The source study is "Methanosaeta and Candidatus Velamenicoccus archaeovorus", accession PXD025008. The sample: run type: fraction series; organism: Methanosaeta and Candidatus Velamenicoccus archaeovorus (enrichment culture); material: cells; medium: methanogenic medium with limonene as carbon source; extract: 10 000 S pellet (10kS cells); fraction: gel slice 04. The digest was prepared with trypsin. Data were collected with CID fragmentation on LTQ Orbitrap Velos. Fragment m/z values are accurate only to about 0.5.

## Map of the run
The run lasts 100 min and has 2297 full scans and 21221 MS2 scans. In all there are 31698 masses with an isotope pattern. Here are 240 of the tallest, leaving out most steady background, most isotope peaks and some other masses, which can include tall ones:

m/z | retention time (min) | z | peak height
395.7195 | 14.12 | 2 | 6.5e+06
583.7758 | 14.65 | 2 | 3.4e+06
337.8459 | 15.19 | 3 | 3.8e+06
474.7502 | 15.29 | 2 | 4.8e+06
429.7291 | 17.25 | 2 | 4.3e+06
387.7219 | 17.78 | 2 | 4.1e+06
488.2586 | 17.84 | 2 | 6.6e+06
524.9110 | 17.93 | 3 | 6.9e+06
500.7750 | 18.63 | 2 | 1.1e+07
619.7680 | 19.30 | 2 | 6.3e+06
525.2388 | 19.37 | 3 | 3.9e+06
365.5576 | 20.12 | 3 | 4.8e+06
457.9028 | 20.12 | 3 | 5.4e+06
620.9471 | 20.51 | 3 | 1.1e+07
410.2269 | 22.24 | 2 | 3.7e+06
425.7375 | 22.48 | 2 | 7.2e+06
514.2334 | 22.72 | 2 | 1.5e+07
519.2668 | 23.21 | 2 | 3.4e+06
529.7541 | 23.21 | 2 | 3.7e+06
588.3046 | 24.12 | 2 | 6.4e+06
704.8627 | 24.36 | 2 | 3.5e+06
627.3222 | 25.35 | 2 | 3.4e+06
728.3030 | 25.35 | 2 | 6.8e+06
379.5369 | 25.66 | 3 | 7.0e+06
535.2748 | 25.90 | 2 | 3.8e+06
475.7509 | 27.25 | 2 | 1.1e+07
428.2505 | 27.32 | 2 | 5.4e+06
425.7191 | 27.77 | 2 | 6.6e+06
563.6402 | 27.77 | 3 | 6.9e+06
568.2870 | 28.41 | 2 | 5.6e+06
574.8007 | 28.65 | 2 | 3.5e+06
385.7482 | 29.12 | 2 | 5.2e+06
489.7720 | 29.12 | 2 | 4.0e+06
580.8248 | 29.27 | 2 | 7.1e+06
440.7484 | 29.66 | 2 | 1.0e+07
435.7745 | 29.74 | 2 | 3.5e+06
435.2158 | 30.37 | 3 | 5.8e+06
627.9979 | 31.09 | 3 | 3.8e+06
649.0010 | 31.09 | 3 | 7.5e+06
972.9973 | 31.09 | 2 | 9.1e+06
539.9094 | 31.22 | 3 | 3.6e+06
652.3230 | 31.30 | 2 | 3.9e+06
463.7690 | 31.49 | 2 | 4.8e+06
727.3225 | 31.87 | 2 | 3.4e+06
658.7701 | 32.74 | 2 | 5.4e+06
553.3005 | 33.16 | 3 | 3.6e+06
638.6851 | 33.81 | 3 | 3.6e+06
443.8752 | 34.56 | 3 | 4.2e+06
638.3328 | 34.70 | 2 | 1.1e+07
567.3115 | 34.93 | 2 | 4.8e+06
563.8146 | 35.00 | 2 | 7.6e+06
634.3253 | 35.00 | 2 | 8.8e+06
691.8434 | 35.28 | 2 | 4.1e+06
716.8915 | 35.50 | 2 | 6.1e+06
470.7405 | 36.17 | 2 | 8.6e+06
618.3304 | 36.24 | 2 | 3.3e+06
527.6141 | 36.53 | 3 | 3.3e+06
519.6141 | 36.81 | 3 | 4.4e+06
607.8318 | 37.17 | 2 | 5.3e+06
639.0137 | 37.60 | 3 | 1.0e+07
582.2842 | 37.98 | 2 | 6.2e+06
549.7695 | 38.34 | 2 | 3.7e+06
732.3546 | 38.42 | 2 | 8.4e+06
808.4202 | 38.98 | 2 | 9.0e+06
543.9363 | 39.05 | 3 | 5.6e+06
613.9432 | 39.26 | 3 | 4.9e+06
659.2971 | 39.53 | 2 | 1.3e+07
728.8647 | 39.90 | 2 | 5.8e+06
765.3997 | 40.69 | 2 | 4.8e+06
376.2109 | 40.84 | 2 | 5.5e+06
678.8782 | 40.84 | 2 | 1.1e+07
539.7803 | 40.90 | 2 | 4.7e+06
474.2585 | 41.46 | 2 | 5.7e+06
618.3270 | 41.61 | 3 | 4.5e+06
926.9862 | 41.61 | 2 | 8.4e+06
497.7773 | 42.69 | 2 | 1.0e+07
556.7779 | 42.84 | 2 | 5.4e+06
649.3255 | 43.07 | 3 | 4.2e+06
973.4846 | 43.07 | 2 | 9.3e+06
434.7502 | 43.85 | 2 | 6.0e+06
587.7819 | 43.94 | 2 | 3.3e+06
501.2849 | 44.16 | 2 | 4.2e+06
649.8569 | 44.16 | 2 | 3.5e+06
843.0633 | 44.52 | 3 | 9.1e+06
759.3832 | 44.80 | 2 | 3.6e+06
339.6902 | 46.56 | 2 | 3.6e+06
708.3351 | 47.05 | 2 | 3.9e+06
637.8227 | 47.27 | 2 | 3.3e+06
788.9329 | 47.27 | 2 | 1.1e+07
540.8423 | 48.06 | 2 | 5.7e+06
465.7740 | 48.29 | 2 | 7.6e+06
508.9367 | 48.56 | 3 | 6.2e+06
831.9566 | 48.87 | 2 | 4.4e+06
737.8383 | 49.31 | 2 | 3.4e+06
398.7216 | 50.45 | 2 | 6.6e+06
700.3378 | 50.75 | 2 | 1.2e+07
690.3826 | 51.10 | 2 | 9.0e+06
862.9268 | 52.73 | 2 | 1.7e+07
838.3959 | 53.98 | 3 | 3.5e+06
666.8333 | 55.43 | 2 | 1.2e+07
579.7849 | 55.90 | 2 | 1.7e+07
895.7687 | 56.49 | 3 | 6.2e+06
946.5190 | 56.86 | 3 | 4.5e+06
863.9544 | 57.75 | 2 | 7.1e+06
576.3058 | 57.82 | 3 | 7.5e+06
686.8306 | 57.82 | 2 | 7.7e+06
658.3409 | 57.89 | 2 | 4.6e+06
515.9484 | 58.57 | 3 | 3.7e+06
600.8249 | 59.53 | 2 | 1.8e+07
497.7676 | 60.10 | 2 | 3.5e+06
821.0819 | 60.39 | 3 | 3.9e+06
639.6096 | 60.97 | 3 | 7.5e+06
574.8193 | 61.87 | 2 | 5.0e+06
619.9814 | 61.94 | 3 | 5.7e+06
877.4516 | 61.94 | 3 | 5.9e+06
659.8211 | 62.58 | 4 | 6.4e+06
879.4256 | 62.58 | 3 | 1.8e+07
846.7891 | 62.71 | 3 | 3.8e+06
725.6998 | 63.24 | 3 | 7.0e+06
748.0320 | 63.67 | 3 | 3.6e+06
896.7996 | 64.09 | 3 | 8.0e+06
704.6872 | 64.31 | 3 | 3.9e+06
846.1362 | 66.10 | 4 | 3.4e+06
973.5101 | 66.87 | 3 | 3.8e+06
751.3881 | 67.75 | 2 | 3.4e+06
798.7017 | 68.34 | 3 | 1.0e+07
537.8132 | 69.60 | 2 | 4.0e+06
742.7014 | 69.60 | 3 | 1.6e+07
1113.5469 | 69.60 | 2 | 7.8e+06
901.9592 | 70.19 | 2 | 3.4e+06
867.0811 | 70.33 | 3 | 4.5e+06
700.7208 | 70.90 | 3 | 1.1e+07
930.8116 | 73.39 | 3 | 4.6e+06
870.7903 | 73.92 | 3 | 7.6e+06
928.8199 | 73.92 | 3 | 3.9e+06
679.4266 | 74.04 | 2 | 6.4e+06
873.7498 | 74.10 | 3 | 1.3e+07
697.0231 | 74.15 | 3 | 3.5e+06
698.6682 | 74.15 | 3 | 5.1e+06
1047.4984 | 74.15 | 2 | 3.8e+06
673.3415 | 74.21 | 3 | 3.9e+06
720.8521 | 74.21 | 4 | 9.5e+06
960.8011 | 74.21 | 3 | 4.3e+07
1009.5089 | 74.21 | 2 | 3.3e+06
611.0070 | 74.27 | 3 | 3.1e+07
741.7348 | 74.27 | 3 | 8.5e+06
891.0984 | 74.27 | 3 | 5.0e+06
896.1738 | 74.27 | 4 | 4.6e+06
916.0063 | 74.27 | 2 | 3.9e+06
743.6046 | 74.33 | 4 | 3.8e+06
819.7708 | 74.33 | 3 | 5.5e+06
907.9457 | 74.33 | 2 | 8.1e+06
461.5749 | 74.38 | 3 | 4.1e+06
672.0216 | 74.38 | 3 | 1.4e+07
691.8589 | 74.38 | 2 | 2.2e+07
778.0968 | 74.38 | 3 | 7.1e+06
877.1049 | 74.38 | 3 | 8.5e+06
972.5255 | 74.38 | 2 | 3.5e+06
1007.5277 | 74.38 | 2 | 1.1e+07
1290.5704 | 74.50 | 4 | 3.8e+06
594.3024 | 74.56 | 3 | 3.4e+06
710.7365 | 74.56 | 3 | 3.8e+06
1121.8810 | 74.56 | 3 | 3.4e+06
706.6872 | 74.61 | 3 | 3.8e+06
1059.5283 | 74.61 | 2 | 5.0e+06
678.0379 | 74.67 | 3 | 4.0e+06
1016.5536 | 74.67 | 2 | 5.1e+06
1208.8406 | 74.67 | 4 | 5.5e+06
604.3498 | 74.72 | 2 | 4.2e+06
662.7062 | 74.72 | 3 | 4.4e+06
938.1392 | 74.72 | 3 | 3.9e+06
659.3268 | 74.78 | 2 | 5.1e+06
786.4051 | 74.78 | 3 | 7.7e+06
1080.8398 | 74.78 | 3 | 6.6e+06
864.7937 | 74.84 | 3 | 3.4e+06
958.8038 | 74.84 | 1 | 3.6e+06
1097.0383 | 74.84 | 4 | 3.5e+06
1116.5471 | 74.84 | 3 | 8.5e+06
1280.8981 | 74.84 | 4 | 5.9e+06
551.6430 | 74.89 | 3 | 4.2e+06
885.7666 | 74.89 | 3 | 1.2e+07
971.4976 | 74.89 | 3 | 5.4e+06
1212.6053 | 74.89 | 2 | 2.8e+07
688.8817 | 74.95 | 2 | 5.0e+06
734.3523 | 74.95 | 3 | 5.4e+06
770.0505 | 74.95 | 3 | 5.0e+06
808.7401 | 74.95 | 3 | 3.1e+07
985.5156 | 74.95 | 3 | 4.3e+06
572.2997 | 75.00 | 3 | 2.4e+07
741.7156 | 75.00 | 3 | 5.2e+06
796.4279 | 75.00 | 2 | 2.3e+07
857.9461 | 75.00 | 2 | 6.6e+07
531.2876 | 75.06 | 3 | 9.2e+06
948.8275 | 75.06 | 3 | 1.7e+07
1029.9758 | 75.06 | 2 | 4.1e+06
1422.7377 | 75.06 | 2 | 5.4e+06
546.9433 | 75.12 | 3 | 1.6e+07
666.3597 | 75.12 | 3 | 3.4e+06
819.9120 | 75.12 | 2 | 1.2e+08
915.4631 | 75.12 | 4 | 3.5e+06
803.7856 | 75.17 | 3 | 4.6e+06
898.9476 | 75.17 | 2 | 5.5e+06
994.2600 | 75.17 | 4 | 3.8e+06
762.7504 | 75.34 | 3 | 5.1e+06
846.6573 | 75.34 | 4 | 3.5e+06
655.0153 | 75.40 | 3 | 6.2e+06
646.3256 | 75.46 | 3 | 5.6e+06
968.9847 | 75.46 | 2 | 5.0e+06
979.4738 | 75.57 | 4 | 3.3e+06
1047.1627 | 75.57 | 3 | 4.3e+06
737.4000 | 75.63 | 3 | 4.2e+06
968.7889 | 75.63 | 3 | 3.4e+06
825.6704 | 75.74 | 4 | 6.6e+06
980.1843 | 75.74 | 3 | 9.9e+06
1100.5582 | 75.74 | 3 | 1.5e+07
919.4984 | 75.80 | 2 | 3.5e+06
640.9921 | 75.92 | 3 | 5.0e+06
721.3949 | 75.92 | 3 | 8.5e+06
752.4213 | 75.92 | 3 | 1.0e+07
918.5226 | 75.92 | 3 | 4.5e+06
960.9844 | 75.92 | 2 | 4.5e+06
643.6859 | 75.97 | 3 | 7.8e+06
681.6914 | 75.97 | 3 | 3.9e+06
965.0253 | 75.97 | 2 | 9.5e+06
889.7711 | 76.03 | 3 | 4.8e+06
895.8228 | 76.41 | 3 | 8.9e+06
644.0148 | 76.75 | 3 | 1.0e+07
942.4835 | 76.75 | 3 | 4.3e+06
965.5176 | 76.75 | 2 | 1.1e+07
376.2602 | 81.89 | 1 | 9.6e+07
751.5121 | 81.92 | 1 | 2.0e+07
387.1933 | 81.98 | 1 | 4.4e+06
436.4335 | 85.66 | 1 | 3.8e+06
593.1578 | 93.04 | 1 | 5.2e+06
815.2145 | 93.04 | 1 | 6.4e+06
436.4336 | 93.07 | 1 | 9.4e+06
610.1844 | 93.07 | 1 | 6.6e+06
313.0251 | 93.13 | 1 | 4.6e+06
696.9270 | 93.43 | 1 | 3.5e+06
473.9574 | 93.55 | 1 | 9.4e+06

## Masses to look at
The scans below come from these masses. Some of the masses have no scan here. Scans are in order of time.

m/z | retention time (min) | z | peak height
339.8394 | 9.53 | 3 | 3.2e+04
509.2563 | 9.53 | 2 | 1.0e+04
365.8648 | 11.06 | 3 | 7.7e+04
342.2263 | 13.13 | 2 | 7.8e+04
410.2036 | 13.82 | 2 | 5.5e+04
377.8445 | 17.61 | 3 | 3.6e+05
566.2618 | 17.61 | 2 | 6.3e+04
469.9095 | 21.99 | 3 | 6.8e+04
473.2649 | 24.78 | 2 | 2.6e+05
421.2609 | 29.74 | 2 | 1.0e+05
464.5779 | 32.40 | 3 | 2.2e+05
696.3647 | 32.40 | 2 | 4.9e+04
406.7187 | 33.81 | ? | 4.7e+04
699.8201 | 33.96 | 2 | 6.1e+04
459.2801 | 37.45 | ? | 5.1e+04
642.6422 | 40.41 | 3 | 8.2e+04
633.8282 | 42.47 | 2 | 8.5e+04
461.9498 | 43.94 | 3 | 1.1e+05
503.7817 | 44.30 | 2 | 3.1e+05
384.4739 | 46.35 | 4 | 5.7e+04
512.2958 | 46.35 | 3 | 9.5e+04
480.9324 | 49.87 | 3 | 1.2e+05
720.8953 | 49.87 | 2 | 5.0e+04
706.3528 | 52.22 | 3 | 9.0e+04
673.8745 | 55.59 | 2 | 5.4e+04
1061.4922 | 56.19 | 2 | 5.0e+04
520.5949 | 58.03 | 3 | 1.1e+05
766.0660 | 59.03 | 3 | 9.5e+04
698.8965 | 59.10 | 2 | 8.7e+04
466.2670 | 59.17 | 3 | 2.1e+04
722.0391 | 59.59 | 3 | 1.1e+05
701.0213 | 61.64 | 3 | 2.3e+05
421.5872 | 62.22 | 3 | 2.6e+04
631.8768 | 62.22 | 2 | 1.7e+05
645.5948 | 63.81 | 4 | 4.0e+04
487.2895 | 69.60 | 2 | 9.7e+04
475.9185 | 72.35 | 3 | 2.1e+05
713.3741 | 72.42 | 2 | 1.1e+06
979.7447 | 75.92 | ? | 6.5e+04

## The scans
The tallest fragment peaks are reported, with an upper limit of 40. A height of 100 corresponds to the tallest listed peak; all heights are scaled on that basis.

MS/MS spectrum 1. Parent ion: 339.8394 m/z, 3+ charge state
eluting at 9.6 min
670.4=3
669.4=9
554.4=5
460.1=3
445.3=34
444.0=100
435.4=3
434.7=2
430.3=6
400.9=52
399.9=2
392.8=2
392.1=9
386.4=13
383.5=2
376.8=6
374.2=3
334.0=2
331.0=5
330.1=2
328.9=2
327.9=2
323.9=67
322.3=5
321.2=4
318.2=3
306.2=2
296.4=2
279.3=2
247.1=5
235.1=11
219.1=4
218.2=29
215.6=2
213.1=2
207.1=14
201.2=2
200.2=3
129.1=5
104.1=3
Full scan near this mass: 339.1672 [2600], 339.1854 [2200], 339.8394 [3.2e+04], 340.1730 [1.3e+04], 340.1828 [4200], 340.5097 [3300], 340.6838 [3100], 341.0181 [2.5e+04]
Annotation:
  218.2 y2
  430.3 y4
  215.6 y4(2+)
  386.4 y7(2+)
  444.0 y8(2+)
  247.1 b2
  460.1 b4
  400.9 b7(2+)
  129.1 y1-H2O
  200.2 y2-H2O
  392.1 b7-H2O(2+) or b7-NH3(2+)
First choice: MDNVKPDAK, probability 99%

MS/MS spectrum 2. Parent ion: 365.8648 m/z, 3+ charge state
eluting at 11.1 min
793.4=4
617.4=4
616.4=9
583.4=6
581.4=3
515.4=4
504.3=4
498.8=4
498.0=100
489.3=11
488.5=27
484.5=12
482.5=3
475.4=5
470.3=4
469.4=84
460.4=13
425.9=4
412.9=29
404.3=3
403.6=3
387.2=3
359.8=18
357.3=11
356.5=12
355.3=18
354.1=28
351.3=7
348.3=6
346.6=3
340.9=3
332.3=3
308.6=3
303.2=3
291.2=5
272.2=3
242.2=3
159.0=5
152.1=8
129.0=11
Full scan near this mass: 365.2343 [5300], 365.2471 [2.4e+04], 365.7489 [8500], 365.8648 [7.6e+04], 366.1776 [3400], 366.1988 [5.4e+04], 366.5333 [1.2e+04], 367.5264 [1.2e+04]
Annotation:
  484.5 y4
  412.9 y7(2+)
  469.4 y8(2+)
  498.0 y9(2+)
  159.0 b2
  272.2 b3
  242.2 b5(2+)
  475.4 b9(2+)
  129.0 y1-H2O
  460.4 y8-H2O(2+)
  359.8 precursor-H2O(3+)
First choice: TGINPETVHK, probability 85%

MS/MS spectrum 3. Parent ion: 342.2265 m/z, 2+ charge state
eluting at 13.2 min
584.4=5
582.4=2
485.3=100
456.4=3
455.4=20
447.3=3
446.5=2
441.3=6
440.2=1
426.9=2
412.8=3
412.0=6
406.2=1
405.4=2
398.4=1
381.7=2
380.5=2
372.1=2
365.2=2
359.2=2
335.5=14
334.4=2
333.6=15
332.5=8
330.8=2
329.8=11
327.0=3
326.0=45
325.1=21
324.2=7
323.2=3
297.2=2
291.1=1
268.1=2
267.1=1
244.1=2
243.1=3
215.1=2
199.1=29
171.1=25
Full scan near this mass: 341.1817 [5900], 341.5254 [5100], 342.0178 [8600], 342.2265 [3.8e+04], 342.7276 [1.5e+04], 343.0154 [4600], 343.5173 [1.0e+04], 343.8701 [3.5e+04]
Annotation:
  485.3 y5
  243.1 y5(2+)
  584.4 y6
  199.1 b2
  171.1 a2
First choice: VVGAIPK, probability 65%

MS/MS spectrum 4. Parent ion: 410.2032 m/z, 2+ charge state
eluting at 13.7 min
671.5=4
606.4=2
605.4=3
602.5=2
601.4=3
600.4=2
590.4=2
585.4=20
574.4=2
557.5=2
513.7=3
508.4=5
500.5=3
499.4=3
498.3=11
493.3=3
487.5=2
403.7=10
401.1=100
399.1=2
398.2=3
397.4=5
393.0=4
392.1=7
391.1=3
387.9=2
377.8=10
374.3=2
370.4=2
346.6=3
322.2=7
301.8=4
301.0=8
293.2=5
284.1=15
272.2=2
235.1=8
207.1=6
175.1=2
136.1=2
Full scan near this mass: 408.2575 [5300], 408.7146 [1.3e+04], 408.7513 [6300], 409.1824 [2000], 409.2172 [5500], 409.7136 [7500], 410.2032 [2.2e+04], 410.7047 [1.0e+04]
Annotation:
  175.1 y1
  272.2 y2
  498.3 y4
  585.4 y5
  293.2 y5(2+)
  235.1 b2
  322.2 b3
  284.1 y5-H2O(2+)
  499.4 y4 M+1
First choice: YASPEPR, probability 95%

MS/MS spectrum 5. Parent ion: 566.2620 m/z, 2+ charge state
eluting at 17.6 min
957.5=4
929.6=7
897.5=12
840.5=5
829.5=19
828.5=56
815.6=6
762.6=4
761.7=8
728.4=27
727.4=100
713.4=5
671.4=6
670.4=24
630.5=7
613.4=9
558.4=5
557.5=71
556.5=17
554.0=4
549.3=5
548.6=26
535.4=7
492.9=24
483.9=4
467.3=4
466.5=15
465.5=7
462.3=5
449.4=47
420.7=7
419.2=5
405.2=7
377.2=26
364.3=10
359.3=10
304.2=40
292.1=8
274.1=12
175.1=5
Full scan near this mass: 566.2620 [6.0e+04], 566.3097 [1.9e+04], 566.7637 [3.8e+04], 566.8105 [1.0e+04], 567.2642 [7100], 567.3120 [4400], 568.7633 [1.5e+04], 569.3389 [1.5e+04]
Annotation:
  175.1 y1
  304.2 y2
  419.2 y3
  613.4 y5
  670.4 y6
  727.4 y7
  364.3 y7(2+)
  840.5 y8
  420.7 y8(2+)
  897.5 y9
  449.4 y9(2+)
  492.9 y10(2+)
  292.1 b3
  405.2 b4
  462.3 b5
  713.4 b8
  828.5 b9
  957.5 b10
  274.1 b3-H2O
  377.2 a4
  557.5 precursor-H2O(2+)
  671.4 y6 M+1
  728.4 y7 M+1
  829.5 b9 M+1
First choice: FSGIGGGHDER, probability 99%

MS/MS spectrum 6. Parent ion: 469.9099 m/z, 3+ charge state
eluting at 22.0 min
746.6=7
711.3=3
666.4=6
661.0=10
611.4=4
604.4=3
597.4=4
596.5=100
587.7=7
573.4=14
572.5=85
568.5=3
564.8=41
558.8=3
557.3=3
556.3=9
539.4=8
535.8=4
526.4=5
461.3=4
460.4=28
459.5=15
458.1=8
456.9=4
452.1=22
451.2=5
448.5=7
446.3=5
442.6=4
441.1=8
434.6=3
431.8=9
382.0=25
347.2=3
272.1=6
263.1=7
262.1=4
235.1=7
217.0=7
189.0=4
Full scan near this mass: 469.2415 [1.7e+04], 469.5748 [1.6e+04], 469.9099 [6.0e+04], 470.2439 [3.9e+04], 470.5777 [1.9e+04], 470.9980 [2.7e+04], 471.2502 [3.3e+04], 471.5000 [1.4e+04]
Annotation:
  459.5 y4
  572.5 y5
  539.4 y10(2+)
  596.5 y11(2+)
  661.0 y12(2+)
  441.1 y12(3+)
  217.0 b2
  573.4 y5 M+1
First choice: SENM[Oxidation]ESAALALKK, probability 90%

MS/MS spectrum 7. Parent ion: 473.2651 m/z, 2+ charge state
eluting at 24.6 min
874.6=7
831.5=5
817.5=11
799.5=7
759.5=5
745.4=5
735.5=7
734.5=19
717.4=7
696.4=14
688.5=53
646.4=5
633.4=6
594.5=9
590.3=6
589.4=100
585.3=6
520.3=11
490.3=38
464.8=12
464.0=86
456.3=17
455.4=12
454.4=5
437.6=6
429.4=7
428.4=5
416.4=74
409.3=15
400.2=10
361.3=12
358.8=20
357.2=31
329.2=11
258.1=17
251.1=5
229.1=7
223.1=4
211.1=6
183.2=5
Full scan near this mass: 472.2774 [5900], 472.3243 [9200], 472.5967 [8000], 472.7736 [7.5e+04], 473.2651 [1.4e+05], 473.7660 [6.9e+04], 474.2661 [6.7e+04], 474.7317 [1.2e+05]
Annotation:
  361.3 y3
  490.3 y4
  589.4 y5
  688.5 y6
  817.5 y7
  409.3 y7(2+)
  874.6 y8
  258.1 b3
  357.2 b4
  456.3 b5
  585.3 b6
  400.2 y7-H2O(2+)
  329.2 a4
  464.0 precursor-H2O(2+)
  590.3 y5 M+1
First choice: AGEVVETLK, probability 99%

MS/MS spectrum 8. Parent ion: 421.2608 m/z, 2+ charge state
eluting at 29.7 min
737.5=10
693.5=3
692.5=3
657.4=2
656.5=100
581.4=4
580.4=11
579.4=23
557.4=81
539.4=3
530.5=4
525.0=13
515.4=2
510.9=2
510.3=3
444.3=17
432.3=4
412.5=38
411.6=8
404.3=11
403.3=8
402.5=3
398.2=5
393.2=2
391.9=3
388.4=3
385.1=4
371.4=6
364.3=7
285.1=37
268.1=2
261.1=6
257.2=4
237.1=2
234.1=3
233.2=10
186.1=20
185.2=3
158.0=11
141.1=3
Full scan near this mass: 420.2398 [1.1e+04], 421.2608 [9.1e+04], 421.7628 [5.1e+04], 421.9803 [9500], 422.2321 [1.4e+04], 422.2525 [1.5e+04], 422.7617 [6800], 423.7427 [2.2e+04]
Annotation:
  234.1 y2
  444.3 y4
  557.4 y5
  656.5 y6
  364.3 y7(2+)
  186.1 b2
  285.1 b3
  398.2 b4
  539.4 y5-H2O
  268.1 b3-NH3
  158.0 a2
  257.2 a3
  412.5 precursor-H2O(2+)
  657.4 y6 M+1
First choice: NAVLPLSK, probability 99%

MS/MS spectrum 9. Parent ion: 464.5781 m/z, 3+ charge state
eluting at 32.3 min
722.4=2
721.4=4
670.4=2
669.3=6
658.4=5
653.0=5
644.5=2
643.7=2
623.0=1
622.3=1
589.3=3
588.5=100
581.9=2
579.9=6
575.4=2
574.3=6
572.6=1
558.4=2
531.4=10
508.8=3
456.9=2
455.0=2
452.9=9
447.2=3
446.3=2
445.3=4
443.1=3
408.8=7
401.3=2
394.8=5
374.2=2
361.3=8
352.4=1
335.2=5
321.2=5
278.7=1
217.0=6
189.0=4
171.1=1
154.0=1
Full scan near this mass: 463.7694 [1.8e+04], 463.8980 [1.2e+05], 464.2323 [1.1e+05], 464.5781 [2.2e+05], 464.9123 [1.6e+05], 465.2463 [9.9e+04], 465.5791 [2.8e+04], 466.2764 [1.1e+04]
Relative to scan 6, this peptide measures about 16.00 Da lighter. Recurring here: scan 6's b2. Moved by the same mass, divided by the ion's charge: scan 6's y10(2+) to 531.4, y11(2+) to 588.5, y12(2+) to 653.0.
Annotation:
  531.4 y10(2+)
  588.5 y11(2+)
  653.0 y12(2+)
  217.0 b2
  189.0 a2
First choice: SENMESAALALKK, probability 99%

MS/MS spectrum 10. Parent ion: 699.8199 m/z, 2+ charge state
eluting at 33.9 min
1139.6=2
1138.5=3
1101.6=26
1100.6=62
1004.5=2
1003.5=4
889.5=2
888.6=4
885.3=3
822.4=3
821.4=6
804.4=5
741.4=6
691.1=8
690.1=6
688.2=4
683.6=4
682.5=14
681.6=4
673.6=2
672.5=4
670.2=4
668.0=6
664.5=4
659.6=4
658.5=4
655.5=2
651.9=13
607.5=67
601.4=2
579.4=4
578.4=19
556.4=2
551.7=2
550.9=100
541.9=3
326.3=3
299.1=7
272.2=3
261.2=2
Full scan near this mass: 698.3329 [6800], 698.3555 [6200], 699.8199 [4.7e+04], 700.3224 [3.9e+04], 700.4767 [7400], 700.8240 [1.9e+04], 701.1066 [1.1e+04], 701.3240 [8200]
Annotation:
  261.2 y3
  578.4 y6
  741.4 y7
  888.6 y8
  1003.5 y9
  1100.6 y10
  550.9 y10(2+)
  607.5 y11(2+)
  664.5 y12(2+)
  658.5 b6
  821.4 b7
  1138.5 b10
  804.4 b7-NH3
  691.1 precursor-H2O(2+)
  579.4 y6 M+1
  822.4 b7 M+1
  889.5 y8 M+1
  1004.5 y9 M+1
  1101.6 y10 M+1
  1139.6 b10 M+1
First choice: ANLPDM[Oxidation]YPGYGGK, probability 99%

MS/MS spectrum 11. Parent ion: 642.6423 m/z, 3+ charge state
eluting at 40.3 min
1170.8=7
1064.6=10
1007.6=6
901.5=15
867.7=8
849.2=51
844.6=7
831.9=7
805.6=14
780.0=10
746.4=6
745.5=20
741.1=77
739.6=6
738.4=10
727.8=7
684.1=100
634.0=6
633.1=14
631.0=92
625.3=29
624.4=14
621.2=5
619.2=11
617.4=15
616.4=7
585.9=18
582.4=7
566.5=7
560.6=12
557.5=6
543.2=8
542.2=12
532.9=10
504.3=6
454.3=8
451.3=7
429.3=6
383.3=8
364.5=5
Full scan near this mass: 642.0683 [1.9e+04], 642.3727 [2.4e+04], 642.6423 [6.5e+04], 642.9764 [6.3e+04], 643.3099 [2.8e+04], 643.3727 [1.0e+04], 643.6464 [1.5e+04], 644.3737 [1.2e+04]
Annotation:
  383.3 y3
  454.3 y4
  617.4 y5
  745.5 y6
  844.6 y7
  1007.6 y8
  504.3 y8(2+)
  1170.8 y9
  585.9 y9(2+)
  684.1 y11(2+)
  741.1 y12(2+)
  805.6 y13(2+)
  849.2 y14(2+)
  429.3 b4-NH3
  738.4 b7-H2O
  901.5 b8-H2O
  451.3 b8-H2O(2+)
  1064.6 b9-H2O
  532.9 b9-H2O(2+)
  582.4 b10-H2O(2+)
  542.2 b9(2+) or b5-H2O
  739.6 b7-H2O M+1
  746.4 y6 M+1
First choice: QTSENPVYYVQYAHAR, probability 99%

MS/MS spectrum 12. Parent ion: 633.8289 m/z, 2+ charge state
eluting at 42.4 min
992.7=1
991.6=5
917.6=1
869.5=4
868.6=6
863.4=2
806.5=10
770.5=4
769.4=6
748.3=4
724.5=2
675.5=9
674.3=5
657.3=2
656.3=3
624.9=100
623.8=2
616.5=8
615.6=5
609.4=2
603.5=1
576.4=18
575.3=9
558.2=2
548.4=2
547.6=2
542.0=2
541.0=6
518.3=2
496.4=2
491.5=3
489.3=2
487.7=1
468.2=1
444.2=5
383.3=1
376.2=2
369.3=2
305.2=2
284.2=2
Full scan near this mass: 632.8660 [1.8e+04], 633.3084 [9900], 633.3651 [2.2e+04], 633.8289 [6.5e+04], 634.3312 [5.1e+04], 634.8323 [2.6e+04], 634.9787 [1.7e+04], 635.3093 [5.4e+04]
Annotation:
  376.2 y4
  489.3 y5
  576.4 y6
  675.5 y7
  806.5 y8
  496.4 y10(2+)
  444.2 b4-NH3
  575.3 b5-NH3
  674.3 b6-NH3
  624.9 precursor-H2O(2+)
First choice: QFGQMVSLAGTK, probability 99%

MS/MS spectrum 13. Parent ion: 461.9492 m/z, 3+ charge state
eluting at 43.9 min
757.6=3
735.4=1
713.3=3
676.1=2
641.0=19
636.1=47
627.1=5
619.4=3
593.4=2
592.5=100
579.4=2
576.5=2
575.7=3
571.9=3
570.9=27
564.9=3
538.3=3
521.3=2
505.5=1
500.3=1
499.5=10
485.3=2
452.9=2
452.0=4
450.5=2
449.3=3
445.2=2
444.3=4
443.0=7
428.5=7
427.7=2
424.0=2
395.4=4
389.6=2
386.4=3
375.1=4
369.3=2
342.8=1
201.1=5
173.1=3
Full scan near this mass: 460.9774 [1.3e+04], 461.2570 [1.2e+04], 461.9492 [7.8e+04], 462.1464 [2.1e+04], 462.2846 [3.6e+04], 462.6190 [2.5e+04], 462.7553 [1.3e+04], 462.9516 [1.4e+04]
Annotation:
  485.3 y5
  443.0 y9(2+)
  499.5 y10(2+)
  592.5 y11(2+)
  636.1 y12(2+)
  619.4 b12(2+)
  173.1 a2
First choice: LSWIIGTKPVAAK, probability 99%

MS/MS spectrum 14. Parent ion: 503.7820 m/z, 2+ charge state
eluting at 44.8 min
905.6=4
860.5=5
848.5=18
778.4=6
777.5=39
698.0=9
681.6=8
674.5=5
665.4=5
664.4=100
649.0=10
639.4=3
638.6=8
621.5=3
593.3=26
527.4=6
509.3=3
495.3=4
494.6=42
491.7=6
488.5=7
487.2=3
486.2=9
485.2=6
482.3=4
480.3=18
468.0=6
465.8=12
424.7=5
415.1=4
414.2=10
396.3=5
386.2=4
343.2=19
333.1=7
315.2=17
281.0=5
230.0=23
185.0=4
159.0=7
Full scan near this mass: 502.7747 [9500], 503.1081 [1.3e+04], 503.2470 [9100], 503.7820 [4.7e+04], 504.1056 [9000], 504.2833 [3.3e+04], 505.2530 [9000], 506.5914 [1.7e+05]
Annotation:
  333.1 y3
  480.3 y4
  593.3 y5
  664.4 y6
  777.5 y7
  848.5 y8
  424.7 y8(2+)
  905.6 y9
  159.0 b2
  230.0 b3
  343.2 b4
  414.2 b5
  527.4 b6
  674.5 b7
  860.5 b9
  396.3 b5-H2O
  509.3 b6-H2O
  386.2 a5
  315.2 a4 or y3-H2O
  494.6 precursor-H2O(2+)
  415.1 b5 M+1
  665.4 y6 M+1
  778.4 y7 M+1
First choice: TGAIALFGEK, probability 99%

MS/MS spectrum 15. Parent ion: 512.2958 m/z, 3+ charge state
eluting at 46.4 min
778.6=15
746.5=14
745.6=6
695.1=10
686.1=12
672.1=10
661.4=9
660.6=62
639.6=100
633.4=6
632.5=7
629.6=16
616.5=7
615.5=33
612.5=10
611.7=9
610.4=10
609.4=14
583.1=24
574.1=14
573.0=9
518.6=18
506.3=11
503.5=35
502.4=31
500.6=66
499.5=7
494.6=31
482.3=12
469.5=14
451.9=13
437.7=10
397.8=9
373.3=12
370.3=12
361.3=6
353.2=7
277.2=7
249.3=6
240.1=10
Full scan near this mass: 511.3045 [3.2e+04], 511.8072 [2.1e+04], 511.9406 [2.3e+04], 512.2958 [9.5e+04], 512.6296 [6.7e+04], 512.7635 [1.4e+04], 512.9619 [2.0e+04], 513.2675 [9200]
Annotation:
  373.3 y3
  502.4 y4
  615.5 y5
  778.6 y6
  518.6 y8(2+)
  583.1 y9(2+)
  639.6 y10(2+)
  469.5 y11(3+)
  500.6 b4
  695.1 b11(2+)
  353.2 b3-H2O
  482.3 b4-H2O
  370.3 b6-H2O(2+)
  451.9 b7-H2O(2+)
  573.0 b9-H2O(2+)
  629.6 b10-H2O(2+)
  686.1 b11-H2O(2+)
  506.3 precursor-H2O(3+)
  616.5 y5 M+1
First choice: EKIEKEYLELLK, probability 99%

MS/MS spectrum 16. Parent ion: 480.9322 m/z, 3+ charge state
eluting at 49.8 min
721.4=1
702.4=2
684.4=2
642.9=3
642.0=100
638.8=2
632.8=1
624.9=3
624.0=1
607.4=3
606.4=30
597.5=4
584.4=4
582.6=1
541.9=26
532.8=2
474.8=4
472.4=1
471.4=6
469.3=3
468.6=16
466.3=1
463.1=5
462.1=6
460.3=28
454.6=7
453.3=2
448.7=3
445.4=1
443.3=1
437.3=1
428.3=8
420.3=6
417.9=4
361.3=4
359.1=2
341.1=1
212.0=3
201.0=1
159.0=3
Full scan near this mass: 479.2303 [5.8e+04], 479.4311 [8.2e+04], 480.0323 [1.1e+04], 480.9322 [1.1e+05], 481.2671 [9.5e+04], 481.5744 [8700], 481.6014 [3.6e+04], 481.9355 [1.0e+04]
Annotation:
  471.4 y5
  584.4 y6
  417.9 y8(2+)
  468.6 y9(2+)
  541.9 y10(2+)
  606.4 y11(2+)
  642.0 y12(2+)
  428.3 y12(3+)
  159.0 b2
  359.1 b4
  212.0 b3-H2O
  420.3 b8-H2O(2+)
  472.4 y5 M+1
First choice: GTAEFTLHLGGPLK, probability 99%

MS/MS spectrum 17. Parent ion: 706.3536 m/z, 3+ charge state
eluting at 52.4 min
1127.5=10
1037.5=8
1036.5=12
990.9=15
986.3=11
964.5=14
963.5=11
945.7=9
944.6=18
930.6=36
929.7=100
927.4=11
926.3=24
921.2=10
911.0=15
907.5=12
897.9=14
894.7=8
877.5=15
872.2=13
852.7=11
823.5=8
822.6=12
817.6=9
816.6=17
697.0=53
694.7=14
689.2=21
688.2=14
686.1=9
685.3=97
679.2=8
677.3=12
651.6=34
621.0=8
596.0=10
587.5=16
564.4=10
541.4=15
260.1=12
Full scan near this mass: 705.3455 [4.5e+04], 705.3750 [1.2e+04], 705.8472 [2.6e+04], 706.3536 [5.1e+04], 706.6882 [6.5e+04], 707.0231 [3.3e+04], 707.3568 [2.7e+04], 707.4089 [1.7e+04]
Annotation:
  260.1 y2
  816.6 y7
  944.6 y8
  541.4 y9(2+)
  852.7 y14(2+)
  926.3 y15(2+)
  990.9 y16(2+)
  1036.5 b8
  587.5 b9(2+)
  651.6 b10(2+)
  822.6 b13(2+)
  872.2 b14(2+)
  929.7 b15(2+)
  986.3 b16(2+)
  685.3 y6-H2O
  817.6 y7 M+1
  945.7 y8 M+1
  1037.5 b8 M+1
First choice: HEM[Oxidation]AQYLFHQITQVDLK, probability 99%

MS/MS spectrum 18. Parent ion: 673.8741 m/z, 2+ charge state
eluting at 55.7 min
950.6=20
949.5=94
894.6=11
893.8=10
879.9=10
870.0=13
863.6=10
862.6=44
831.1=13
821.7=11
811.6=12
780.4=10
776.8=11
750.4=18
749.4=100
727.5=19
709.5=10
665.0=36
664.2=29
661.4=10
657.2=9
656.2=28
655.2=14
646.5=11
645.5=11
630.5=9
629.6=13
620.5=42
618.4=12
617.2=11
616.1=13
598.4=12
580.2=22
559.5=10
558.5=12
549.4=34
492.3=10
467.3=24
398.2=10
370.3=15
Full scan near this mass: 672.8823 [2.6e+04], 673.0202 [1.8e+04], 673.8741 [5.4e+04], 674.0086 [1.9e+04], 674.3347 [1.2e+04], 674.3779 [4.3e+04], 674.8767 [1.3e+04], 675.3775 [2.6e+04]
Annotation:
  492.3 y4
  549.4 y5
  620.5 y6
  749.4 y7
  862.6 y8
  949.5 y9
  398.2 b5
  598.4 b7
  727.5 b8
  467.3 b6-H2O
  709.5 b8-H2O
  780.4 b9-H2O
  894.6 b11-H2O
  370.3 a5
  665.0 precursor-H2O(2+)
  750.4 y7 M+1
  863.6 y8 M+1
  950.6 y9 M+1
First choice: LGGGLSIEAGGFIR, probability 99%

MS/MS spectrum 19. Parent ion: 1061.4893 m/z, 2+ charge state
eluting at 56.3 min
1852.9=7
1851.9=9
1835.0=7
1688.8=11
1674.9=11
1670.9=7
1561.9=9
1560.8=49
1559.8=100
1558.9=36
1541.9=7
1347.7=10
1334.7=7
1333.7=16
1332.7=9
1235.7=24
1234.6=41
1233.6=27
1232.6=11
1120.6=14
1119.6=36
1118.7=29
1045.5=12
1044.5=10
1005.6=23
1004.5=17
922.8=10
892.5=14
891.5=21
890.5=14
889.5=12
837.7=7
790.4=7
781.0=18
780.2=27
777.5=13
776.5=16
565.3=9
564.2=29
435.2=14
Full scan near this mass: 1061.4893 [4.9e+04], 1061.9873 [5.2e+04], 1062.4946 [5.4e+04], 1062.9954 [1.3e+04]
Annotation: no assignments
First choice: no peptide assigned

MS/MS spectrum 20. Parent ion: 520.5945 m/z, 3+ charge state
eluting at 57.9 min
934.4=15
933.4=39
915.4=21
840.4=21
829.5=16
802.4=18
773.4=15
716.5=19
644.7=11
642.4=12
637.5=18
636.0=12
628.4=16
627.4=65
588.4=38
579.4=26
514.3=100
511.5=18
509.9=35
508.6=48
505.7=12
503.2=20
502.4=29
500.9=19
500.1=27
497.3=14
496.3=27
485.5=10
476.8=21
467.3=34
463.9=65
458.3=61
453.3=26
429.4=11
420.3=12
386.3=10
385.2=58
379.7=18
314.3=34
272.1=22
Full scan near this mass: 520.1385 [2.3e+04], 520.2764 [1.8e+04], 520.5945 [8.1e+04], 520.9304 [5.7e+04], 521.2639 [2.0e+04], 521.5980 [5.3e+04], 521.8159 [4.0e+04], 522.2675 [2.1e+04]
Annotation:
  272.1 y2
  385.2 y3
  514.3 y4
  627.4 y5
  314.3 y5(2+)
  379.7 y6(2+)
  802.4 b7
  933.4 b8
  467.3 b8(2+)
  588.4 b10(2+)
  644.7 b11(2+)
  496.3 y4-H2O
  915.4 b8-H2O
  579.4 b10-H2O(2+)
  636.0 b11-H2O(2+)
  386.3 y3 M+1
  628.4 y5 M+1
  934.4 b8 M+1
First choice: IDHMFGTMIEIPR, probability 99%

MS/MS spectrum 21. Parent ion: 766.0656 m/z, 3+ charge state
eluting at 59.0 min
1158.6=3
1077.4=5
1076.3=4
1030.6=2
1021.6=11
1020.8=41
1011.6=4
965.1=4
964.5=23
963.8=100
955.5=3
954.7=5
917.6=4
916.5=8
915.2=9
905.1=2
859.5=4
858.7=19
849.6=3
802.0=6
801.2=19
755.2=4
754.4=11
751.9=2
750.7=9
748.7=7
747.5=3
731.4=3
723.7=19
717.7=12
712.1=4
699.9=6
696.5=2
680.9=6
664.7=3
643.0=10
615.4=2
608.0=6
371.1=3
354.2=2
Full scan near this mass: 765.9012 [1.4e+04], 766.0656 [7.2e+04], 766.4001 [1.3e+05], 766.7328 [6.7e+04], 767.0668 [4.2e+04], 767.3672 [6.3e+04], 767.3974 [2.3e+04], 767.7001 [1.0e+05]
Annotation:
  1077.4 y9
  608.0 y10(2+)
  664.7 y11(2+)
  699.9 y12(2+)
  750.7 y13(2+)
  801.2 y14(2+)
  858.7 y15(2+)
  915.2 y16(2+)
  963.8 y17(2+)
  643.0 y17(3+)
  1020.8 y18(2+)
  371.1 b4
  849.6 y15-H2O(2+)
  723.7 b14(2+) or y19(3+)
First choice: GAQNPLDTTAIHPESYLIVEK, probability 99%

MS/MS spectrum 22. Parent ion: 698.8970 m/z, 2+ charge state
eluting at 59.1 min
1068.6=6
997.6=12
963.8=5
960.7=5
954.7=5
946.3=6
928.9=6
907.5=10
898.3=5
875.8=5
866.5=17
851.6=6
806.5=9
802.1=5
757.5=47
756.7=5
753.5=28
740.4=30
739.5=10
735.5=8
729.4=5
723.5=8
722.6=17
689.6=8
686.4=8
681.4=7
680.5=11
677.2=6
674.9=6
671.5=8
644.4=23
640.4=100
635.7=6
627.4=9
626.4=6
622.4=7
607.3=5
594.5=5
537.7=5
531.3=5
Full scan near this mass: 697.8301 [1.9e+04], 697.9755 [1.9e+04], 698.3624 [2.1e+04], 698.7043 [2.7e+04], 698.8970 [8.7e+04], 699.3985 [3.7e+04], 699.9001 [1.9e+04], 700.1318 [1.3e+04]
Annotation:
  640.4 y6
  753.5 y7
  866.5 y8
  997.6 y9
  1068.6 y10
  531.3 b5
  644.4 b6
  757.5 b7
  622.4 y6-H2O
  735.5 y7-H2O
  626.4 b6-H2O
  627.4 b6-NH3
  739.5 b7-H2O
  740.4 b7-NH3
  729.4 a7
First choice: TNLAMLIPPEGLK, probability 90%

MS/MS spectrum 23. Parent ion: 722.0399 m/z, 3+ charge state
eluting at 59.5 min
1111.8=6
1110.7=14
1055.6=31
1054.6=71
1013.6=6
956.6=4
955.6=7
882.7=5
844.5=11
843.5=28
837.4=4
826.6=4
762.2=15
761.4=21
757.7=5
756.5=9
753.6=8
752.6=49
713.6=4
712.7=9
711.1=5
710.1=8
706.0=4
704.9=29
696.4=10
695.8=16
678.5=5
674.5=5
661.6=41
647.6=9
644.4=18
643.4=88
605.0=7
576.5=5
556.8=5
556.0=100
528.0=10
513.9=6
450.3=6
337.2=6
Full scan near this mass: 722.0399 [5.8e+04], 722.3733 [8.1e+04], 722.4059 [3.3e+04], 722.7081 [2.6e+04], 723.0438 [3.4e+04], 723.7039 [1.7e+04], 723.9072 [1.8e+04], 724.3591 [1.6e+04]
Annotation:
  643.4 y5
  756.5 y6
  843.5 y7
  1013.6 y9
  1110.7 y10
  556.0 y10(2+)
  955.6 b8
  1054.6 b9
  528.0 b9(2+)
  576.5 b10(2+)
  605.0 b11(2+)
  661.6 b12(2+)
  704.9 b13(2+)
  761.4 b14(2+)
  752.6 b14-H2O(2+)
  644.4 y5 M+1
  757.7 y6 M+1
  844.5 y7 M+1
  1055.6 b9 M+1
  1111.8 y10 M+1
First choice: NAEFLHNEVPGISIPEEIR, probability 99%

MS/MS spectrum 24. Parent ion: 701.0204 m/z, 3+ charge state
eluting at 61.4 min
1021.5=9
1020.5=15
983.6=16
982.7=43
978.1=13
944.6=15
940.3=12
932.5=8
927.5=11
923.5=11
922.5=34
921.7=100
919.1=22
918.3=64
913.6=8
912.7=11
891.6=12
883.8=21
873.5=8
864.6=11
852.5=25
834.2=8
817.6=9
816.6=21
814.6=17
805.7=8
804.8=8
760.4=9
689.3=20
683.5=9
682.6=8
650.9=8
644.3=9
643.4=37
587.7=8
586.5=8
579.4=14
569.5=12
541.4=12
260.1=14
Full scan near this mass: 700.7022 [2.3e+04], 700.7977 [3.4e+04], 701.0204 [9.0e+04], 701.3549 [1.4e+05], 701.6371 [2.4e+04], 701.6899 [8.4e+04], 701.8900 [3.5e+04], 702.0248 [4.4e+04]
Compared with scan 17, the neutral mass is about 16.00 Da lighter. Recurring here: scan 17's y2, y7, y8, y9(2+) and y14(2+). Shifted by that mass, divided by the ion's charge: that scan's b8 to 1020.5, b9(2+) to 579.4, b10(2+) to 643.4, b13(2+) to 814.6, b15(2+) to 921.7.
Annotation:
  260.1 y2
  816.6 y7
  944.6 y8
  541.4 y9(2+)
  852.5 y14(2+)
  918.3 y15(2+)
  982.7 y16(2+)
  760.4 b6
  873.5 b7
  1020.5 b8
  579.4 b9(2+)
  643.4 b10(2+)
  814.6 b13(2+)
  921.7 b15(2+)
  978.1 b16(2+)
  927.5 y8-NH3
  817.6 y7 M+1
  1021.5 b8 M+1
First choice: HEMAQYLFHQITQVDLK, probability 99%

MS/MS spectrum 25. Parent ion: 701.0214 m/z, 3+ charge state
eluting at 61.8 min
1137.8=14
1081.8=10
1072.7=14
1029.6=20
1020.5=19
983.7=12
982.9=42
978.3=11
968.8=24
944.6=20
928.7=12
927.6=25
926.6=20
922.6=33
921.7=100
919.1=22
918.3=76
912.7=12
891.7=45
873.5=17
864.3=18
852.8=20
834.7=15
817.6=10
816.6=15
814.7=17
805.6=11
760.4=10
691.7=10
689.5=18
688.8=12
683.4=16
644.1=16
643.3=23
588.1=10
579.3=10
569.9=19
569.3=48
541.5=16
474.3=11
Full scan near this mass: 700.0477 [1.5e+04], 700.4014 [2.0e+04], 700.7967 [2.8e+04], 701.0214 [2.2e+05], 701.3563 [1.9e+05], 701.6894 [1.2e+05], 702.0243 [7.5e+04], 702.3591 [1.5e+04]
Same precursor as scan 24 and at about the same time. The peaks in common include scan 24's b15(2+), b16(2+), y7, y8, y9(2+), y14(2+), y15(2+) and y16(2+).
Annotation:
  474.3 y4
  816.6 y7
  944.6 y8
  1081.8 y9
  541.5 y9(2+)
  852.8 y14(2+)
  918.3 y15(2+)
  982.9 y16(2+)
  760.4 b6
  873.5 b7
  1020.5 b8
  643.3 b10(2+)
  814.7 b13(2+)
  864.3 b14(2+)
  921.7 b15(2+)
  978.3 b16(2+)
  805.6 b13-H2O(2+)
  912.7 b15-H2O(2+)
  579.3 b9(2+) or b5-H2O
First choice: HEMAQYLFHQITQVDLK, probability 99%

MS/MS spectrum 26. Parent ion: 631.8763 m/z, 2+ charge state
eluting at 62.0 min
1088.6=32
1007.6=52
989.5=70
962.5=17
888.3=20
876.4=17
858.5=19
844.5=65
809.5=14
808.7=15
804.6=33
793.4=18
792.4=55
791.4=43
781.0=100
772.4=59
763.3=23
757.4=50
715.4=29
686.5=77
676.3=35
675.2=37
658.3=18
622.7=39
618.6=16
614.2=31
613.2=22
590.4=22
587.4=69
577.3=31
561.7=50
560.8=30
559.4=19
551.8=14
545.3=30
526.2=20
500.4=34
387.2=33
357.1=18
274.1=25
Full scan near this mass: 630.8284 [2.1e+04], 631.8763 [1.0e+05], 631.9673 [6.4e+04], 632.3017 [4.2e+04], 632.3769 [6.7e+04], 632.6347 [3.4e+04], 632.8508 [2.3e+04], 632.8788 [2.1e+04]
Annotation:
  274.1 y2
  387.2 y3
  500.4 y4
  587.4 y5
  686.5 y6
  757.4 y7
  844.5 y8
  1007.6 y9
  560.8 y10(2+)
  577.3 b6
  763.3 b8
  876.4 b9
  989.5 b10
  1088.6 b11
  551.8 y10-H2O(2+)
  658.3 b7-H2O
  858.5 b9-H2O
  622.7 precursor-H2O(2+)
First choice: AAIYSAVSLLVR, probability 99%

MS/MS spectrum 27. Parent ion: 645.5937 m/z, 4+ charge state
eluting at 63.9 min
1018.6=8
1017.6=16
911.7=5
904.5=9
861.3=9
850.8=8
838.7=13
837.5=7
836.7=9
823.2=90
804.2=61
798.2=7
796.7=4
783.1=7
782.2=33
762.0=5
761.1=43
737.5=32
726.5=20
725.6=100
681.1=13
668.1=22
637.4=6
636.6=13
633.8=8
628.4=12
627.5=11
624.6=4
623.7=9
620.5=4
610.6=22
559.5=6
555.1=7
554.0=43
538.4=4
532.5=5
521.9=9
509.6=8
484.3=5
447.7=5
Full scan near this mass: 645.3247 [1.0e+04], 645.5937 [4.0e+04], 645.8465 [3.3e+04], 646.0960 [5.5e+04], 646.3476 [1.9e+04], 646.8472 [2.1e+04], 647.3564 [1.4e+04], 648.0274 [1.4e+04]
Annotation:
  538.4 y4
  554.0 y9(2+)
  610.6 y10(2+)
  668.1 y11(2+)
  725.6 y12(2+)
  782.2 y13(2+)
  521.9 y13(3+)
  838.7 y14(2+)
  761.1 y19(3+)
  804.2 y20(3+)
  823.2 y21(3+)
  904.5 b8
  1017.6 b9
  509.6 b9(2+)
  623.7 b11(2+)
  681.1 b12(2+)
  737.5 b13(2+)
  1018.6 b9 M+1
First choice: LGEAYKLELIDDIPDEKVSIYR, probability 99%

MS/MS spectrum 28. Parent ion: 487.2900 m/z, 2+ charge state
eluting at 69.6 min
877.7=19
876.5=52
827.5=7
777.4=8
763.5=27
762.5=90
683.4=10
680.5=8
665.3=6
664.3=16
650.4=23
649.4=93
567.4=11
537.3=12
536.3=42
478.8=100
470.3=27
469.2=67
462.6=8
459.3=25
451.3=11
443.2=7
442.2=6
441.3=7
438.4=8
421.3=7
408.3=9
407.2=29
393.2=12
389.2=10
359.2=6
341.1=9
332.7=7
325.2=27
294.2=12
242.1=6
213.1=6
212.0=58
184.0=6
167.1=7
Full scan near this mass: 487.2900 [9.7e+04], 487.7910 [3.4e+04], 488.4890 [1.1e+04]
Annotation:
  294.2 y2
  407.2 y3
  567.4 b5
  680.5 b6
  827.5 b7
  389.2 y3-H2O
  408.3 y3 M+1
First choice: LKEVPLM[Oxidation]K, probability 30%

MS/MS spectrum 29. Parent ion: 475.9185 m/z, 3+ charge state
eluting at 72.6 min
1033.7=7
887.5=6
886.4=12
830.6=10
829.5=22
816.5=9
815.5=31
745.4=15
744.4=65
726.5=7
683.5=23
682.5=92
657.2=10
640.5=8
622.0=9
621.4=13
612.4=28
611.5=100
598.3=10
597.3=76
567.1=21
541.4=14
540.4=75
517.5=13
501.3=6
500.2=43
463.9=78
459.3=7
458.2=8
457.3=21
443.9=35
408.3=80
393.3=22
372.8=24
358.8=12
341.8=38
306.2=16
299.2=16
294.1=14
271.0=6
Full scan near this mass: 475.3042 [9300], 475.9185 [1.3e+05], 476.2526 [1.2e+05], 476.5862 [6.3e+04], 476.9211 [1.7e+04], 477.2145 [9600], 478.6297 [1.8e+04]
Annotation:
  294.1 y2
  393.3 y3
  540.4 y4
  271.0 y4(2+)
  611.5 y5
  306.2 y5(2+)
  682.5 y6
  341.8 y6(2+)
  829.5 y7
  463.9 y8(2+)
  621.4 y11(2+)
  657.2 y12(2+)
  500.2 b5
  597.3 b6
  299.2 b6(2+)
  744.4 b7
  372.8 b7(2+)
  815.5 b8
  408.3 b8(2+)
  886.4 b9
  443.9 b9(2+)
  1033.7 b10
  517.5 b10(2+)
  567.1 b11(2+)
  640.5 b12(2+)
  501.3 b5 M+1
  541.4 y4 M+1
  598.3 b6 M+1
  612.4 y5 M+1
  683.5 y6 M+1
  745.4 b7 M+1
  816.5 b8 M+1
  830.6 y7 M+1
  887.5 b9 M+1
First choice: LAEDAPFAAFVFK, probability 99%

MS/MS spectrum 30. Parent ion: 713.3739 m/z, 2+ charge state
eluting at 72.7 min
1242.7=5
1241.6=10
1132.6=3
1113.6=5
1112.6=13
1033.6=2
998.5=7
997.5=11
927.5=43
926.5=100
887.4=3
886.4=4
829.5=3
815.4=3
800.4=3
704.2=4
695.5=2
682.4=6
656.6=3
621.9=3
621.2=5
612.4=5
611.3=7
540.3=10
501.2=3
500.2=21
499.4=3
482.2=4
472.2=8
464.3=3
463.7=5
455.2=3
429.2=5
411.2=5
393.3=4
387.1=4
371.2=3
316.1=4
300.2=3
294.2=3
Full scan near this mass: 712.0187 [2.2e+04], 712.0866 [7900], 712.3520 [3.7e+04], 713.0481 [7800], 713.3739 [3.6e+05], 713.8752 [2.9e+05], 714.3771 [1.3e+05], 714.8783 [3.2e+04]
Same neutral mass as scan 29, at another charge and at about the same time. Recurring here: scan 29's y2, y3, y4, y5, y6, y7, y8(2+) and y11(2+).
Annotation:
  294.2 y2
  393.3 y3
  540.3 y4
  611.3 y5
  682.4 y6
  829.5 y7
  926.5 y8
  463.7 y8(2+)
  997.5 y9
  499.4 y9(2+)
  1112.6 y10
  1241.6 y11
  621.2 y11(2+)
  429.2 b4
  500.2 b5
  815.4 b8
  886.4 b9
  1033.6 b10
  1132.6 b11
  411.2 b4-H2O
  482.2 b5-H2O
  472.2 a5
  501.2 b5 M+1
  887.4 b9 M+1
  927.5 y8 M+1
  998.5 y9 M+1
  1113.6 y10 M+1
  1242.7 y11 M+1
First choice: LAEDAPFAAFVFK, probability 99%

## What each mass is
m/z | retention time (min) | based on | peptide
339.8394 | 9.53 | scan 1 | MDNVKPDAK
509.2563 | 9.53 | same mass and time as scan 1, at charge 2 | MDNVKPDAK
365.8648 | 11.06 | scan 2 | TGINPETVHK
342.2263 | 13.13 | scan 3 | VVGAIPK (uncertain)
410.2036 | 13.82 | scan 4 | YASPEPR
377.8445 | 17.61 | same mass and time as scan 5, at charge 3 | FSGIGGGHDER
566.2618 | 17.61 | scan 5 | FSGIGGGHDER
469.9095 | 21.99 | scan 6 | SENM[Oxidation]ESAALALKK
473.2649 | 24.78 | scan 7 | AGEVVETLK
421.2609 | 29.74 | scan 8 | NAVLPLSK
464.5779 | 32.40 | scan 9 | SENMESAALALKK
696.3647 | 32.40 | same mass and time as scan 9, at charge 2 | SENMESAALALKK
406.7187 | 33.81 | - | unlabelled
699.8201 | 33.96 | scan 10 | ANLPDM[Oxidation]YPGYGGK
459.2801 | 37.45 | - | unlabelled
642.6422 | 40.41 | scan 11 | QTSENPVYYVQYAHAR
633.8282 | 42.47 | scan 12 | QFGQMVSLAGTK
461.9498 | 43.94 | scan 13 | LSWIIGTKPVAAK
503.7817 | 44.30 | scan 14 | TGAIALFGEK
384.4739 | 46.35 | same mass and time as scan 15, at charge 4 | EKIEKEYLELLK
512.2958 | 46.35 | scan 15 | EKIEKEYLELLK
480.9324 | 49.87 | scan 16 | GTAEFTLHLGGPLK
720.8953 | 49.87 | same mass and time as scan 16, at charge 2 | GTAEFTLHLGGPLK
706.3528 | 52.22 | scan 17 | HEM[Oxidation]AQYLFHQITQVDLK
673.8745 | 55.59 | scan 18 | LGGGLSIEAGGFIR
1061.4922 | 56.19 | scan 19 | unlabelled
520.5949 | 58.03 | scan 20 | IDHMFGTMIEIPR
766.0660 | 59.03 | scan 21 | GAQNPLDTTAIHPESYLIVEK
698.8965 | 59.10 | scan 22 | TNLAMLIPPEGLK
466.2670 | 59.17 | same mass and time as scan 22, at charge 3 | TNLAMLIPPEGLK
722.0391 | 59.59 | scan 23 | NAEFLHNEVPGISIPEEIR
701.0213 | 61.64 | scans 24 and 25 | HEMAQYLFHQITQVDLK
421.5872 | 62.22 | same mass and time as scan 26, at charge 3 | AAIYSAVSLLVR
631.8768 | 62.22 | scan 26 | AAIYSAVSLLVR
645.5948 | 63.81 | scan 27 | LGEAYKLELIDDIPDEKVSIYR
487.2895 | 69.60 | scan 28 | LKEVPLM[Oxidation]K (only a guess)
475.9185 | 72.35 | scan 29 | LAEDAPFAAFVFK
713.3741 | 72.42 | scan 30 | LAEDAPFAAFVFK
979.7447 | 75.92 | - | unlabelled